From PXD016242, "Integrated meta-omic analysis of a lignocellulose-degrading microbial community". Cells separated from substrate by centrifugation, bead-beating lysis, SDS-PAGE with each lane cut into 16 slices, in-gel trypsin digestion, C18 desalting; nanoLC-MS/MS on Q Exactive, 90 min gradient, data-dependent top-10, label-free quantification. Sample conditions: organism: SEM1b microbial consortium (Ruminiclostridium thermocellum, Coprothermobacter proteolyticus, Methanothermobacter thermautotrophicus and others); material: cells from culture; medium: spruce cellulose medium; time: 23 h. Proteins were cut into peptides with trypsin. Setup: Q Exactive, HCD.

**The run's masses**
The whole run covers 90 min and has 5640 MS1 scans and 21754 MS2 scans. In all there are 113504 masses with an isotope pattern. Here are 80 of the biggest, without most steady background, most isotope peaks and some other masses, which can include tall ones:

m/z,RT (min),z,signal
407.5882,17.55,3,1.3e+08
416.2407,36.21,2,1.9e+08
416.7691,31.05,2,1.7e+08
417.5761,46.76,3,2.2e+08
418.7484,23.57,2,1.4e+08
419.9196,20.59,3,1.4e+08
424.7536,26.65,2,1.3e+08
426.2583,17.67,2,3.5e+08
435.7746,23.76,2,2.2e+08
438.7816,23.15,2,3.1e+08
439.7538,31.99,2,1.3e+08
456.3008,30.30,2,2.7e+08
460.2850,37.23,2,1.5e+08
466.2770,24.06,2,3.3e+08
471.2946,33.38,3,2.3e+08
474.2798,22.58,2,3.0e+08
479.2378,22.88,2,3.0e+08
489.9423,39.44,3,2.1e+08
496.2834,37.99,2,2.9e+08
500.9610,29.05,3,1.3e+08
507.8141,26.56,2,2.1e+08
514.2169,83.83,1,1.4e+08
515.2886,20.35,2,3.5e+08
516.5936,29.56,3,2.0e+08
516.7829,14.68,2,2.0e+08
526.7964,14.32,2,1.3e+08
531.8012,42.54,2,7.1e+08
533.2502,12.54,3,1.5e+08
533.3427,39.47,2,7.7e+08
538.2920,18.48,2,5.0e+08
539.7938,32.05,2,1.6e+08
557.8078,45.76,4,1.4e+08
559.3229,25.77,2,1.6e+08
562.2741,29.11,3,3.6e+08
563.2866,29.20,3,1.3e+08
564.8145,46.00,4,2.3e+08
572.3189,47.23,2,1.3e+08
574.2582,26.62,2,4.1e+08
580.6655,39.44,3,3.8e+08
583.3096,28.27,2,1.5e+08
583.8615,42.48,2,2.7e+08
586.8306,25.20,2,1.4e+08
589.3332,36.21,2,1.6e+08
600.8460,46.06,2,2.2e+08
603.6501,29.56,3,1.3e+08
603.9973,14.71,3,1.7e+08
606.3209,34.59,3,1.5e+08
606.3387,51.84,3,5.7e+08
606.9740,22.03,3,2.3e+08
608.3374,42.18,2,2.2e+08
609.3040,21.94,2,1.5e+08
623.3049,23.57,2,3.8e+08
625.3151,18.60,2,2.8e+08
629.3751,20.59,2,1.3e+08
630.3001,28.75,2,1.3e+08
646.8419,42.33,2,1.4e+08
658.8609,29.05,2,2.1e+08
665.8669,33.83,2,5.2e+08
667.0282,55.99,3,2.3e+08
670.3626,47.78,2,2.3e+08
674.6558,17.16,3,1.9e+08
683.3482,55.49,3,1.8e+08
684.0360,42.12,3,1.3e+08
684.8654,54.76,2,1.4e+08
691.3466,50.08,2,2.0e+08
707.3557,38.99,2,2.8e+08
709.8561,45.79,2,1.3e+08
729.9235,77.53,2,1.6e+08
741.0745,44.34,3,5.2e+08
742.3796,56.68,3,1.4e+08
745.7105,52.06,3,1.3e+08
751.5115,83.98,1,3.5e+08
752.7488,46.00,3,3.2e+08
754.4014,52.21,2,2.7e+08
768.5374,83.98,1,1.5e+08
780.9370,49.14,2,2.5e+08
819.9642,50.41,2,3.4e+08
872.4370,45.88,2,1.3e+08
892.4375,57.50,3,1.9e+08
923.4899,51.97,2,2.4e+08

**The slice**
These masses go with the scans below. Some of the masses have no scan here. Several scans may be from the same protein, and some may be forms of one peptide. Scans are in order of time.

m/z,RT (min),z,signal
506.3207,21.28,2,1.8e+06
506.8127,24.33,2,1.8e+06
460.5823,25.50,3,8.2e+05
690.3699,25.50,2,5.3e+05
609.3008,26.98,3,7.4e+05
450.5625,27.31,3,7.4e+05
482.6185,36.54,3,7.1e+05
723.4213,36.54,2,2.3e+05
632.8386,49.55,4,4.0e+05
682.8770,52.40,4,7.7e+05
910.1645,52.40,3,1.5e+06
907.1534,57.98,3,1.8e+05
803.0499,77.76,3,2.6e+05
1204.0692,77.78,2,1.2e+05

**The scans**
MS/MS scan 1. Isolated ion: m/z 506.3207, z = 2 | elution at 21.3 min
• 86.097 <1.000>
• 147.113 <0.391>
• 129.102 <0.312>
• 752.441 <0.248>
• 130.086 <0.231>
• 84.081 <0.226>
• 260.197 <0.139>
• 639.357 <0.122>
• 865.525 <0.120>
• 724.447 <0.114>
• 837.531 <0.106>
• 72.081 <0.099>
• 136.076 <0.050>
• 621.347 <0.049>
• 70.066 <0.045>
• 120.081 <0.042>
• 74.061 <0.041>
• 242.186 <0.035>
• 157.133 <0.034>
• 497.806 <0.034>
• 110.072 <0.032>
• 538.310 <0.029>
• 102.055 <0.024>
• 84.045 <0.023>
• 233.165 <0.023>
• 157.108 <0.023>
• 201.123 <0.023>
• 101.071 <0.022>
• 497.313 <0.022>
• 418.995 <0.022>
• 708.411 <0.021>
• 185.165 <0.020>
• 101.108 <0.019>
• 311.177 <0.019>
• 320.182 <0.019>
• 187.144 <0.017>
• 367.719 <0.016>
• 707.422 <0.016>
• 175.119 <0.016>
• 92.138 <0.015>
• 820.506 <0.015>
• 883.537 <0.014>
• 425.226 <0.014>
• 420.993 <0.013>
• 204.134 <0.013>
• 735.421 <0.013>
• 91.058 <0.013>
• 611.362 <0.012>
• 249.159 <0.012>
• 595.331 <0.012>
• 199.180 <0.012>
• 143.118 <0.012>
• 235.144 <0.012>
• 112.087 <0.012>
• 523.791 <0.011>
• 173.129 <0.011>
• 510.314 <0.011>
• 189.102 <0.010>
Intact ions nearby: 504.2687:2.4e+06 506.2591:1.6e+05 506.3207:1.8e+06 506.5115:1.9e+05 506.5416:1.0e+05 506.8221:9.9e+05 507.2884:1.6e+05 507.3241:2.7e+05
Assignments:
y1 +K 147.113
y2 +L 260.197
b4 425.226
b5 +L 538.310
b6 +T 639.357
b6 2+ 320.182
b7 +L 752.441
b8 +L 865.525
y1-H2O 129.102
y1-NH3 130.086
y2-H2O 242.186
b6-H2O 621.347
b6-H2O 2+ 311.177
b7-NH3 735.421
b7-H2O 2+ 367.719
a5 510.314
a6 611.362
a7 724.447
a8 837.531
parent-H2O 2+ 497.313
parent-NH3 2+ 497.806
imm. P 70.066
imm. T 74.061
imm. K-NH3 84.081
imm. L/I 86.097
imm. K 101.108
imm. R-NH3 112.087
Proposed peptides: {"RPNGLTLLK": "secure"}
Source protein: Gamma-glutamyl phosphate reductase (proA, F4LRA8, Tepidanaerobacter acetatoxydans)

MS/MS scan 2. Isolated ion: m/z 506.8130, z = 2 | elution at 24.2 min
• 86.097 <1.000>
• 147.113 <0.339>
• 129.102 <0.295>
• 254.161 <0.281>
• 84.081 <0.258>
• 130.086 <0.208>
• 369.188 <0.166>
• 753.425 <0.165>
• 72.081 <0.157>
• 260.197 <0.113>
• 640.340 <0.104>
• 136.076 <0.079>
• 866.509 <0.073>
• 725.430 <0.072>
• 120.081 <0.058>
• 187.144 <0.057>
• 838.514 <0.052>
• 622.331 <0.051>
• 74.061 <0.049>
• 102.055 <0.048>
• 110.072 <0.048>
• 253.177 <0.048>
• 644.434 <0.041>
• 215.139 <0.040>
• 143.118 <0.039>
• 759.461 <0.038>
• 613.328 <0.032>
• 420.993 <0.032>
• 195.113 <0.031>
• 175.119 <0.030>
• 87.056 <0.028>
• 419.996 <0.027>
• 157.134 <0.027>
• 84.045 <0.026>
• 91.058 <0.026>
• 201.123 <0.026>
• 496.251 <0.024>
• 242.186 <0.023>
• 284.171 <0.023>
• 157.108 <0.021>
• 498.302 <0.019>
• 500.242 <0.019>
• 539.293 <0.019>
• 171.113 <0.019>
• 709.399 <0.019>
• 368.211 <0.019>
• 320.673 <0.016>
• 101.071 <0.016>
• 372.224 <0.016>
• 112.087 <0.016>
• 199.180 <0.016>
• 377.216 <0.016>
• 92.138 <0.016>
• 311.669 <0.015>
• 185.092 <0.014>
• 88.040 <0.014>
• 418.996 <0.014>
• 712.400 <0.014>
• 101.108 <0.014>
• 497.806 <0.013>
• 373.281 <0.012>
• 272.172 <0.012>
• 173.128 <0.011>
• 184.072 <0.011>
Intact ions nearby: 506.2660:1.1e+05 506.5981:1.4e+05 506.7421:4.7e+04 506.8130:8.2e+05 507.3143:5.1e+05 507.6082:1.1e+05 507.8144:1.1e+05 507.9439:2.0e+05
Relative to scan 1, the neutral mass is about 0.98 Da heavier. Recurring here: that scan's y1 and y2. Moved by the same mass, divided by the ion's charge: scan 1's b5 to 539.293, b6 to 640.340, b6 2+ to 320.673, b7 to 753.425, b8 to 866.509.
Assignments:
y1 +K 147.113
y2 +L 260.197
y3 +L 373.281
y6 +GLT 644.434
y7 +N[Deamidated] 759.461
b2 +RP 254.161
b3 +N[Deamidated] 369.188
b5 +GL 539.293
b6 +T 640.340
b6 2+ 320.673
b7 +L 753.425
b7 2+ 377.216
b8 +L 866.509
y1-H2O 129.102
y1-NH3 130.086
y2-H2O 242.186
b6-H2O 622.331
b6-H2O 2+ 311.669
b7-H2O 2+ 368.211
a7 725.430
a8 838.514
parent-H2O 2+ 497.806
parent-NH3 2+ 498.302
internal GL-CO 143.118
internal GL 171.113
internal LT-CO 187.144
internal LT 215.139
imm. T 74.061
imm. K-NH3 84.081
imm. L/I 86.097
imm. K 101.108
imm. R-NH3 112.087
Proposed peptides: {"RPN[Deamidated]GLTLLK": "secure"}
Source protein: Gamma-glutamyl phosphate reductase (proA, F4LRA8, Tepidanaerobacter acetatoxydans)

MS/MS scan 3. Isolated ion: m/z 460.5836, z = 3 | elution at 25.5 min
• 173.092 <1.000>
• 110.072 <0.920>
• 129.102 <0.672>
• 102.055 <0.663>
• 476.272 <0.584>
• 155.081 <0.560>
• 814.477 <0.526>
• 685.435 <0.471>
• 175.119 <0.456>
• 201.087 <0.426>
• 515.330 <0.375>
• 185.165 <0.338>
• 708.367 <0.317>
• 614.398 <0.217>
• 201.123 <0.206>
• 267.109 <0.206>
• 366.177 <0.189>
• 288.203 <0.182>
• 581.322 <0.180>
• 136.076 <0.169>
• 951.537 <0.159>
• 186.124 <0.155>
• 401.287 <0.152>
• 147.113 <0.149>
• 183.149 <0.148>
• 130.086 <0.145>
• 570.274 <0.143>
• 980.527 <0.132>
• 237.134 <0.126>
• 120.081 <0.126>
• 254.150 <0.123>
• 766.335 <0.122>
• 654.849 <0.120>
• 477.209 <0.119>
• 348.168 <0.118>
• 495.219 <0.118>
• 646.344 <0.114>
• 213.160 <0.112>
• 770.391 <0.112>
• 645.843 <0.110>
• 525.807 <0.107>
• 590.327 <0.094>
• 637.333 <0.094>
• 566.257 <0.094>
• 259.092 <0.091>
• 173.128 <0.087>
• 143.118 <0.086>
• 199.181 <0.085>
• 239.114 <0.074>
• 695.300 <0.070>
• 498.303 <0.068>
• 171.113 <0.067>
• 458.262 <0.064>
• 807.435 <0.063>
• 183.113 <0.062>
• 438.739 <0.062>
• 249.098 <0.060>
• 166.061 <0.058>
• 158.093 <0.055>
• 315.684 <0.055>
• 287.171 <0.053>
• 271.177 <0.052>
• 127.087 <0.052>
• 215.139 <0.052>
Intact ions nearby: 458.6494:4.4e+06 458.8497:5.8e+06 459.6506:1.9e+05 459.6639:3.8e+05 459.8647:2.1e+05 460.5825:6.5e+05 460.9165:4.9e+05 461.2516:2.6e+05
Assignments:
y1 +R 175.119
y2 +L 288.203
y3 +L 401.287
y4 +N 515.330
y5 +V 614.398
y6 +A 685.435
y7 +E 814.477
y8 +H 951.537
y8 2+ 476.272
y9 2+ +V 525.807
y10 2+ +E 590.327
y11 2+ +E 654.849
b2 +AE 201.087
b5 +EVH 566.257
b6 +E 695.300
b7 +A 766.335
y1-NH3 158.093
y2-NH3 271.177
y4-NH3 498.303
y10-H2O 2+ 581.322
y11-H2O 2+ 645.843
a2 173.092
internal AV-CO 143.118
internal AV 171.113
internal VH 237.134
internal HE-CO 239.114
internal HE-H2O 249.098
internal EE 259.092
internal HE 267.109
internal EVH-H2O 348.168
internal EVH 366.177
internal EEVH 495.219
imm. E 102.055
imm. H 110.072
y11-H2O 2+ isotope 646.344
Proposed peptides: {"AEEVHEAVNLLR": "secure"}
Source protein: NADPH-dependent butanol dehydrogenase (COPRO5265_1050, B5Y9C1, Coprothermobacter proteolyticus)

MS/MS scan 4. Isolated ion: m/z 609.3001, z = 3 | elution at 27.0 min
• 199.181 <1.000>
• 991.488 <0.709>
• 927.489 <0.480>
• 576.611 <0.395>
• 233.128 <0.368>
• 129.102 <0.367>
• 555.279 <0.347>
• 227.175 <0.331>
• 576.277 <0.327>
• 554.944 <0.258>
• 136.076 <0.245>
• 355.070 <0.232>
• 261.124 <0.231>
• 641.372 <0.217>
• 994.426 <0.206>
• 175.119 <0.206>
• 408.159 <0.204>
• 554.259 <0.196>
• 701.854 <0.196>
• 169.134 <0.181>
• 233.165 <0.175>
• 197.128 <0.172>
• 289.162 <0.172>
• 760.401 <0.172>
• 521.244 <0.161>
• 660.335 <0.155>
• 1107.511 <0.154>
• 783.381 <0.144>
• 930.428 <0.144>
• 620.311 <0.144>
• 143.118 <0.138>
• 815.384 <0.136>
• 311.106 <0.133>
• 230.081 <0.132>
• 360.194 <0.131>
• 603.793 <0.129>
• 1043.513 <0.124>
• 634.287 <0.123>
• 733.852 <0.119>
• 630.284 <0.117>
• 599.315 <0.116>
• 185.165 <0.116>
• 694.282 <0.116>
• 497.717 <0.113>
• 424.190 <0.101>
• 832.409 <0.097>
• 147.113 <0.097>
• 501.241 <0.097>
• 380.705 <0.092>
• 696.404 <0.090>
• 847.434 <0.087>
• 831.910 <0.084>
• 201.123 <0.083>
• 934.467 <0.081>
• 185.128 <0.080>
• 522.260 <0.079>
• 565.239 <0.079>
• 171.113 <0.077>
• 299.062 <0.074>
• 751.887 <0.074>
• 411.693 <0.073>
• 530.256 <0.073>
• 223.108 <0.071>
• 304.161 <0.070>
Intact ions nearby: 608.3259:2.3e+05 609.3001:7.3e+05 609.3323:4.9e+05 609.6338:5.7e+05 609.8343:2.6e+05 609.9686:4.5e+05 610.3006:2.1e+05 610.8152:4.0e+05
Assignments:
y1 +R 175.119
y2 +N 289.162
y4 +M[Oxidation]E 565.239
y5 +E 694.282
y6 2+ +K 411.693
y8 +GD 994.426
y8 2+ 497.717
y9 +I 1107.511
y9 2+ 554.259
y10 2+ +V 603.793
y11 2+ +L 660.335
y12 2+ +M[Oxidation] 733.852
y13 2+ +Y 815.384
y14 3+ +P 576.277
b2 +VP 197.128
b3 +Y 360.194
b5 +M[Oxidation]L 620.311
y4-CH4SO 501.241
y5-CH4SO 630.284
y8-CH4SO 930.428
y9-CH4SO 1043.513
y9-CH4SO 2+ 522.260
y12-CH4SO 2+ 701.854
y13-CH4SO 2+ 783.381
a2 169.134
internal PYM[Oxidation] 408.159
internal YM[Oxidation]L 424.190
internal PYM[Oxidation]L 521.244
imm. Y 136.076
y14 3+ isotope 576.611
Proposed peptides: {"VPYM[Oxidation]LVIGDKEM[Oxidation]ENR": "secure"}
Source protein: Threonine--tRNA ligase (thrS, A3DET1, Acetivibrio thermocellus)

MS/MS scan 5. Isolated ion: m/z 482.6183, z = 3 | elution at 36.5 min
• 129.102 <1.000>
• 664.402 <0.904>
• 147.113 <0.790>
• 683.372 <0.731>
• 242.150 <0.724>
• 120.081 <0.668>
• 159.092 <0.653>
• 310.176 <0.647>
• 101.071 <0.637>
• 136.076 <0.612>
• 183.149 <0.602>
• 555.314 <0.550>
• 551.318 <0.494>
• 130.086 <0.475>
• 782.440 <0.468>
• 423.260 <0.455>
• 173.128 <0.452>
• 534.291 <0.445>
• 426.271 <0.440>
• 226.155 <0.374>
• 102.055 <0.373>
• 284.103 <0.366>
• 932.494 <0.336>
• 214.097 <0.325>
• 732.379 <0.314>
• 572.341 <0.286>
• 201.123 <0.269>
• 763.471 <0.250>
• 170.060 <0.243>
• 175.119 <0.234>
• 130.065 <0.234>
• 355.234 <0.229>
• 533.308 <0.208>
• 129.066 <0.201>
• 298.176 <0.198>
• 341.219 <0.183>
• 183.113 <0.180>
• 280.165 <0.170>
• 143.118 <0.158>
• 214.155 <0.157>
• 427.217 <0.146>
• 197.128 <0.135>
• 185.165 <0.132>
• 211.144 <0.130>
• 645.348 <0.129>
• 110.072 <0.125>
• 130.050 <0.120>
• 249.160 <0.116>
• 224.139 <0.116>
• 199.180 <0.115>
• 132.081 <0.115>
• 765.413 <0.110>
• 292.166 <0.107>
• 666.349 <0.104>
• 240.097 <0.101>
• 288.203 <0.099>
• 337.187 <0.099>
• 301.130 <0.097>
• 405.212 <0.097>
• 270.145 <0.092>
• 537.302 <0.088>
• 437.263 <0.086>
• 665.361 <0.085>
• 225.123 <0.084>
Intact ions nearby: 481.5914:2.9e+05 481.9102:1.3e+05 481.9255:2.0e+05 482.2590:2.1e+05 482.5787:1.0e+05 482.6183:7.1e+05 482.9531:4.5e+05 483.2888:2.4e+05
Assignments:
y1 +K 147.113
y2 +Y 310.176
y3 +L 423.260
y4 +Q 551.318
y5 +I 664.402
y6 +V 763.471
b2 +KP 226.155
b4 +SL 426.271
b5 +E 555.314
b6 +Q 683.372
b7 +V 782.440
y1-H2O 129.102
y1-NH3 130.086
y2-H2O 292.166
y4-H2O 533.308
y4-NH3 534.291
b5-H2O 537.302
b6-H2O 665.361
b6-NH3 666.349
b7-NH3 765.413
internal SL-CO 173.128
internal SL-H2O 183.113
internal SL 201.123
internal IQ-CO 214.155
internal IQ 242.150
internal PSL-H2O 280.165
internal PSL 298.176
internal QVI 341.219
internal IQL 355.234
internal QLY 405.212
internal PSLE 427.217
imm. Q 101.071
imm. E 102.055
imm. Y 136.076
Proposed peptides: {"KPSLEQVIQLYK": "secure"}
Source protein: NADPH-dependent butanol dehydrogenase (COPRO5265_1050, B5Y9C1, Coprothermobacter proteolyticus)

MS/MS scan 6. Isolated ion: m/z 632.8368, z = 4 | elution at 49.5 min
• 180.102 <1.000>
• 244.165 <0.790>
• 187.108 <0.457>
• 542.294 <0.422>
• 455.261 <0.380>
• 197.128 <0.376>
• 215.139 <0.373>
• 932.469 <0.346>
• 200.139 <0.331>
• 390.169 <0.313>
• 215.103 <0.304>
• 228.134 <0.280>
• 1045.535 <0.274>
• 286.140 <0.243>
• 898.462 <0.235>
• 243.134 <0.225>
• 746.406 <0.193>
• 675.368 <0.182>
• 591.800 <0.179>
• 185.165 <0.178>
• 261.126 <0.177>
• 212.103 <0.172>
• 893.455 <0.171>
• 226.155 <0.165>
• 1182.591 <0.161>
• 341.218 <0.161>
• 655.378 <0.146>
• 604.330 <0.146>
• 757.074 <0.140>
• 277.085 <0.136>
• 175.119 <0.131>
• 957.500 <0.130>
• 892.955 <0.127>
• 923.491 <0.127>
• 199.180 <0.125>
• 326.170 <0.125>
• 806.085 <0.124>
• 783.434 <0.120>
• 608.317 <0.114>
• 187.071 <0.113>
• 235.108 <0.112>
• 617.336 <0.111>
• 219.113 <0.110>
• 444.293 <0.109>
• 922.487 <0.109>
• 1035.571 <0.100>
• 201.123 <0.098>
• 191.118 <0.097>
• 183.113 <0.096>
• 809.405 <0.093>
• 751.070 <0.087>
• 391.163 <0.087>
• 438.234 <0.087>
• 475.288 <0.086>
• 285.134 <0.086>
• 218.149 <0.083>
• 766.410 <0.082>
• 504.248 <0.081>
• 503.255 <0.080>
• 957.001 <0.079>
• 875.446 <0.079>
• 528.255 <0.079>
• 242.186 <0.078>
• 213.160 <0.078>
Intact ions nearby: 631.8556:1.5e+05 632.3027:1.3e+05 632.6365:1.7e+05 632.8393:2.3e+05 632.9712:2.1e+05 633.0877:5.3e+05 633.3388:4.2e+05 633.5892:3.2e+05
Assignments:
y2 +PK 244.165
y4 +PN 455.261
y4 2+ 228.134
y5 +S 542.294
y6 +I 655.378
y7 +Q 783.434
y8 +D 898.462
y9 +F 1045.535
y10 +H 1182.591
y10 2+ 591.800
y15 2+ 892.955
y16 2+ +K 957.001
b2 +LM[Oxidation] 261.126
b3 +E 390.169
b4 +L 503.255
b10 2+ 617.336
y2-H2O 226.155
y4-NH3 438.234
y7-NH3 766.410
b2-CH4SO 197.128
b3-CH4SO 326.170
internal QVL 341.218
internal DFQ 391.163
internal FDQI 504.248
y15 2+ isotope 893.455
y16 2+ isotope 957.500
Proposed peptides: {"LM[Oxidation]ELLKDFQVLHFDQISPNPK": "secure"}
Source protein: NADPH-dependent butanol dehydrogenase (COPRO5265_1050, B5Y9C1, Coprothermobacter proteolyticus)

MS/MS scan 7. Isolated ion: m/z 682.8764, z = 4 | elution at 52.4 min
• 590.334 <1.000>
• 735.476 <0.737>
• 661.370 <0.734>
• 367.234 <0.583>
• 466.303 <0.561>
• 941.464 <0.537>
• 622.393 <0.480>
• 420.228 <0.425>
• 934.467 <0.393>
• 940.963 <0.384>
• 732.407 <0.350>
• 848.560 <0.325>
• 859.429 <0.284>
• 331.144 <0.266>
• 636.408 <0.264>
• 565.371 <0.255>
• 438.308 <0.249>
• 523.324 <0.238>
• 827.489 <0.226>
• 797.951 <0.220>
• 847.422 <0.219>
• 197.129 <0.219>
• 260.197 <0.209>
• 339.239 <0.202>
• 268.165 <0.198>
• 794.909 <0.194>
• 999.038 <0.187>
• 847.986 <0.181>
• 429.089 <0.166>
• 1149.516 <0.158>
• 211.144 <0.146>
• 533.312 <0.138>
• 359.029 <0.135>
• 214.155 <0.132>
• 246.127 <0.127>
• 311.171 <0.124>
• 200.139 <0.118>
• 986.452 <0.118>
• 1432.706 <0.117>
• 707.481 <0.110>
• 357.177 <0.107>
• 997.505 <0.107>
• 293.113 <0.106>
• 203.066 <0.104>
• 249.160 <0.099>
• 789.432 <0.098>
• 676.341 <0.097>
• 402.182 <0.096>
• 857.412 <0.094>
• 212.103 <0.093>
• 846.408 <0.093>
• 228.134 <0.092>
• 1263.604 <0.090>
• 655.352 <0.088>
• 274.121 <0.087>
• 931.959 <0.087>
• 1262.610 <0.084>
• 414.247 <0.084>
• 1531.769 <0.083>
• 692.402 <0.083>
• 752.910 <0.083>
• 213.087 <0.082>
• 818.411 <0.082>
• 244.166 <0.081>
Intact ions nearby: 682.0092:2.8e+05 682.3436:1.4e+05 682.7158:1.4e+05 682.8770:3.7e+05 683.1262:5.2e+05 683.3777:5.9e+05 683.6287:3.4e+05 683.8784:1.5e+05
Assignments:
y2 +IK 260.197
y3 +C[Carbamidomethyl] 420.228
y4 +L 533.312
y5 +G 590.334
y6 +A 661.370
y7 +A 732.407
y9 +SD 934.467
y15 2+ 794.909
y16 2+ +E 859.429
y17 2+ +Y 940.963
y18 2+ +I 997.505
b2 +VP 197.129
b4 +LG 367.234
b5 +V 466.303
b6 +V 565.371
b7 +G 622.393
b8 +I 735.476
b9 +I 848.560
b13 2+ 692.402
b15 2+ +PN 797.951
b19 2+ 999.038
y17-H2O 2+ 931.959
b15-NH3 2+ 789.432
a4 339.239
a5 438.308
a8 707.481
internal SD 203.066
internal PL 211.144
internal PN 212.103
internal LC[Carbamidomethyl]-CO 246.127
internal PLG 268.165
internal LC[Carbamidomethyl] 274.121
internal YE 293.113
internal PNV 311.171
internal GLC[Carbamidomethyl] 331.144
internal AGLC[Carbamidomethyl] 402.182
internal PLGVVG 523.324
y17 2+ isotope 941.464
Proposed peptides: {"VPLGVVGIIYESRPNVTSDAAGLC[Carbamidomethyl]IK": "secure"}
Source protein: Gamma-glutamyl phosphate reductase (proA, F4LRA8, Tepidanaerobacter acetatoxydans)

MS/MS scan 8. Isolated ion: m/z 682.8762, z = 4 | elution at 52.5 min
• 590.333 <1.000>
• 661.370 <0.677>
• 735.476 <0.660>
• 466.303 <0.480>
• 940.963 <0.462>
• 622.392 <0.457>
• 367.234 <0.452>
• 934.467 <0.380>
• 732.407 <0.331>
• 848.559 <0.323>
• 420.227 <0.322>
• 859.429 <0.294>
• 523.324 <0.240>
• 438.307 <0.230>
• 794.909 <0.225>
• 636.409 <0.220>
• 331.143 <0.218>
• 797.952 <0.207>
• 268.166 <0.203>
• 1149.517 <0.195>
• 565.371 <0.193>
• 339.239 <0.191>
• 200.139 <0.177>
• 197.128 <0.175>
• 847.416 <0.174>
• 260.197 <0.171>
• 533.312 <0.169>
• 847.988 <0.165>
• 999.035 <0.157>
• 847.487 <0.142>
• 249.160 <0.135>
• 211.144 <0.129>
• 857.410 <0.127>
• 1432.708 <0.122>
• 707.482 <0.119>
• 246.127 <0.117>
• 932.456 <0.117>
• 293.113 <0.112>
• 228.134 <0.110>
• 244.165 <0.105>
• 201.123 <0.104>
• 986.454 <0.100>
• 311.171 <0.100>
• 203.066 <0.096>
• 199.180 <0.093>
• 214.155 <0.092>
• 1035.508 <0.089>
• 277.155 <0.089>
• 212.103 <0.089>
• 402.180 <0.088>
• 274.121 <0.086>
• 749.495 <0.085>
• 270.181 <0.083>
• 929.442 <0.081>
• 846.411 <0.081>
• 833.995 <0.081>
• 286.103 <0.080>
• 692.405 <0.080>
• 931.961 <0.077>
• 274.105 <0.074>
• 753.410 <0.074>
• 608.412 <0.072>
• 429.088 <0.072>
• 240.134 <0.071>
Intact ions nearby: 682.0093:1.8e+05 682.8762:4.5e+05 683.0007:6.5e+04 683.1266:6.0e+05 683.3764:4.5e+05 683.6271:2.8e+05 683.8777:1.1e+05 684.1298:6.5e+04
The same precursor as scan 7 and at about the same time. The peaks in common include scan 7's y4, y5, y6, y7, y9, y15 2+, y16 2+ and y17 2+.
Assignments:
y2 +IK 260.197
y3 +C[Carbamidomethyl] 420.227
y4 +L 533.312
y5 +G 590.333
y6 +A 661.370
y7 +A 732.407
y9 +SD 934.467
y10 +T 1035.508
y15 2+ 794.909
y16 2+ +E 859.429
y17 2+ +Y 940.963
b2 +VP 197.128
b4 +LG 367.234
b5 +V 466.303
b6 +V 565.371
b7 +G 622.392
b8 +I 735.476
b9 +I 848.559
b13 2+ 692.405
b15 2+ +PN 797.952
b16 2+ +V 847.487
b19 2+ +TSD 999.035
y17-H2O 2+ 931.961
y17-NH3 2+ 932.456
a4 339.239
a5 438.307
a8 707.482
internal VT 201.123
internal SD 203.066
internal PL 211.144
internal PN 212.103
internal LC[Carbamidomethyl]-CO 246.127
internal IY-CO 249.160
internal PLG 268.166
internal LGV 270.181
internal SDA 274.105
internal LC[Carbamidomethyl] 274.121
internal IY 277.155
internal YE 293.113
internal PNV 311.171
internal GLC[Carbamidomethyl] 331.143
internal AGLC[Carbamidomethyl] 402.180
internal PLGVVG 523.324
b16 2+ isotope 847.988
Proposed peptides: {"VPLGVVGIIYESRPNVTSDAAGLC[Carbamidomethyl]IK": "secure"}
Source protein: Gamma-glutamyl phosphate reductase (proA, F4LRA8, Tepidanaerobacter acetatoxydans)

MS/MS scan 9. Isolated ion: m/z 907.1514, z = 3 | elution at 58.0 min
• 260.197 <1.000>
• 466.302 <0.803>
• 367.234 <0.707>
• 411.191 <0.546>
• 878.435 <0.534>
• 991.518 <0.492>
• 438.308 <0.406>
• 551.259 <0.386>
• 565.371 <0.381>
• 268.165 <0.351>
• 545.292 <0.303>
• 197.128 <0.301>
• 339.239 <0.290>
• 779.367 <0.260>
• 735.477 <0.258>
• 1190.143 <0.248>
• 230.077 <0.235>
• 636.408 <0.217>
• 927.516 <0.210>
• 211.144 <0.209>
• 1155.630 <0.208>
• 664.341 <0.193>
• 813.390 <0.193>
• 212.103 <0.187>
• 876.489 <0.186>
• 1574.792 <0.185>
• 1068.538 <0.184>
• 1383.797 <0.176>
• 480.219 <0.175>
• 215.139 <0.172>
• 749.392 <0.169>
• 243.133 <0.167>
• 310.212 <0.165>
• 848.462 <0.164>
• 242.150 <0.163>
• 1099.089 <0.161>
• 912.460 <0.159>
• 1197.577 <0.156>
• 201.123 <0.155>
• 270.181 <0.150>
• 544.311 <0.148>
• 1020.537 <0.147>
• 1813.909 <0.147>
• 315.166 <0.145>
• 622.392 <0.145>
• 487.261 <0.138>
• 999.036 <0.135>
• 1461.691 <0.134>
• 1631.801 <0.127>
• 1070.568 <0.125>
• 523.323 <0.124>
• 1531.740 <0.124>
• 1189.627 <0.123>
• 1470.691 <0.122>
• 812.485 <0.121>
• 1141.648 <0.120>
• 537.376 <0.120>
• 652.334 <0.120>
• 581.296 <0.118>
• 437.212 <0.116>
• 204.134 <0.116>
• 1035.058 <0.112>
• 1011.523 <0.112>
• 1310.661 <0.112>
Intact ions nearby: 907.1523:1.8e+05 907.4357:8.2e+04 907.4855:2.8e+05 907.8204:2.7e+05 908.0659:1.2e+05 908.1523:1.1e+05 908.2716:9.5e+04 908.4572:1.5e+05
Assignments:
y2 +IK 260.197
y3 +C[Trioxidation] 411.191
y5 +GL 581.296
y6 +A 652.334
b2 +VP 197.128
b3 +L 310.212
b4 +G 367.234
b5 +V 466.302
b6 +V 565.371
b7 +G 622.392
b8 +I 735.477
b13 1383.797
b19 2+ 999.036
a4 339.239
a5 438.308
a6 537.376
internal AGL 242.150
internal PLG 268.165
internal LGV 270.181
internal NVT 315.166
internal PLGVVG 523.323
Proposed peptides: {"VPLGVVGIIYESRPNVTSDAAGLC[Trioxidation]IK": "outside chance"}
Source protein: Gamma-glutamyl phosphate reductase (proA, F4LRA8, Tepidanaerobacter acetatoxydans), if the peptide is right

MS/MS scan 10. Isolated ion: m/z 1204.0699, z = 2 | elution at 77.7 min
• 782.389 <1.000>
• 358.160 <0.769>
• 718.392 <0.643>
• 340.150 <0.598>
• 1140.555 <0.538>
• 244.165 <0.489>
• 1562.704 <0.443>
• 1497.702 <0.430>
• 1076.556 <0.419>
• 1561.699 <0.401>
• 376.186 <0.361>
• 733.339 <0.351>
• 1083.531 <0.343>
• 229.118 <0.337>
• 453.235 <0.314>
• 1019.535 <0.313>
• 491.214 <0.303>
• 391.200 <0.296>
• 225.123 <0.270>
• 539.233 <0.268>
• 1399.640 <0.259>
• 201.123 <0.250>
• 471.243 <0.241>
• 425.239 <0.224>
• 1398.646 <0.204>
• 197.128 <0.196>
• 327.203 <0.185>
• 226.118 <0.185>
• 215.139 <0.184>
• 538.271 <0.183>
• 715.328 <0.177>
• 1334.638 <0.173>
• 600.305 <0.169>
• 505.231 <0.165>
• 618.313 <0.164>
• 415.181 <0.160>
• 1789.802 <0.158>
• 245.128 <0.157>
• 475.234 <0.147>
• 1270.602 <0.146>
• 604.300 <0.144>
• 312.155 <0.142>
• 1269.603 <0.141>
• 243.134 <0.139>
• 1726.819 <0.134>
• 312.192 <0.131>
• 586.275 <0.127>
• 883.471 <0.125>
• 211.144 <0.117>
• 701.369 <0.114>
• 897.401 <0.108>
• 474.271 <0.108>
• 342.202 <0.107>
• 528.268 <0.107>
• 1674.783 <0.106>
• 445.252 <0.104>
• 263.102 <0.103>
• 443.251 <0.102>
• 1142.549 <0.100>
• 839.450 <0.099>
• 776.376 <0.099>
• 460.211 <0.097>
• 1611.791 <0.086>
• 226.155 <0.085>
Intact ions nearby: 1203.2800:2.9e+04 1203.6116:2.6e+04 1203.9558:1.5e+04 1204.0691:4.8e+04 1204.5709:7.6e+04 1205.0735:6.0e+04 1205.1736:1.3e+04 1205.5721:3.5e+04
Assignments:
y2 +PK 244.165
y3 +M[Oxidation] 391.200
y4 +F 538.271
y6 +PF 782.389
y9 +PGF 1083.531
y10 +G 1140.555
y11 +E 1269.603
y12 +E 1398.646
y13 +Y 1561.699
y14 +I 1674.783
y15 +D 1789.802
b2 +EL 243.134
b3 +D 358.160
b4 +L 471.243
b5 +F 618.313
b6 +D 733.339
y2-H2O 226.155
y3-CH4SO 327.203
y4-CH4SO 474.271
y6-CH4SO 718.392
y9-CH4SO 1019.535
y10-CH4SO 1076.556
y12-CH4SO 1334.638
y13-CH4SO 1497.702
b2-H2O 225.123
b3-H2O 340.150
b4-H2O 453.235
b5-H2O 600.305
b6-H2O 715.328
a2 215.139
a4 443.251
internal LD-CO 201.123
internal LD 229.118
internal FP 245.128
internal FD 263.102
internal LDL 342.202
internal DLF 376.186
internal DLFD 491.214
internal PFFM[Oxidation] 539.233
y11 isotope 1270.602
y12 isotope 1399.640
y13 isotope 1562.704
Proposed peptides: {"ELDLFDIYEEGPGFPFFM[Oxidation]PK": "secure"}
Source protein: Threonine--tRNA ligase (thrS, A3DET1, Acetivibrio thermocellus)

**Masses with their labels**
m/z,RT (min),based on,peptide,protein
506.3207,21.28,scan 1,RPNGLTLLK,proA
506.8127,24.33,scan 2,RPN[Deamidated]GLTLLK,proA
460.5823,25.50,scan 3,AEEVHEAVNLLR,NADPH-dependent butanol dehydrogenase (B5Y9C1)
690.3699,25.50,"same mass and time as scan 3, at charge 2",AEEVHEAVNLLR,NADPH-dependent butanol dehydrogenase (B5Y9C1)
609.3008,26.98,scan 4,VPYM[Oxidation]LVIGDKEM[Oxidation]ENR,thrS
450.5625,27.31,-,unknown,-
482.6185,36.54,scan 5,KPSLEQVIQLYK,NADPH-dependent butanol dehydrogenase (B5Y9C1)
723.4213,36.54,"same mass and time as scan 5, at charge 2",KPSLEQVIQLYK,NADPH-dependent butanol dehydrogenase (B5Y9C1)
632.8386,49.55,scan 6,LM[Oxidation]ELLKDFQVLHFDQISPNPK,NADPH-dependent butanol dehydrogenase (B5Y9C1)
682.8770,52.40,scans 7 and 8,VPLGVVGIIYESRPNVTSDAAGLC[Carbamidomethyl]IK,proA
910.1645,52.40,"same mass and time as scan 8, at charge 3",VPLGVVGIIYESRPNVTSDAAGLC[Carbamidomethyl]IK,proA
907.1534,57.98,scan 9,VPLGVVGIIYESRPNVTSDAAGLC[Trioxidation]IK (only a guess),"proA, if the peptide is right"
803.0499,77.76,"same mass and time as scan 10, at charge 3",ELDLFDIYEEGPGFPFFM[Oxidation]PK,thrS
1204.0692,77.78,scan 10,ELDLFDIYEEGPGFPFFM[Oxidation]PK,thrS

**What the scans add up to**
- Scans 1, 2, 7 and 8: 2 peptides of Gamma-glutamyl phosphate reductase (proA, F4LRA8, Tepidanaerobacter acetatoxydans). These scans cover residues 100-108 and 111-136 of its 414 residues. Scan 9 may belong here too.
- Scans 3, 5 and 6: 3 peptides of NADPH-dependent butanol dehydrogenase (COPRO5265_1050, B5Y9C1, Coprothermobacter proteolyticus). These scans cover residues 49-81 and 356-367 of its 373 residues.
- Scans 4 and 10: 2 peptides of Threonine--tRNA ligase (thrS, A3DET1, Acetivibrio thermocellus). These scans cover residues 249-268 and 588-602 of its 635 residues.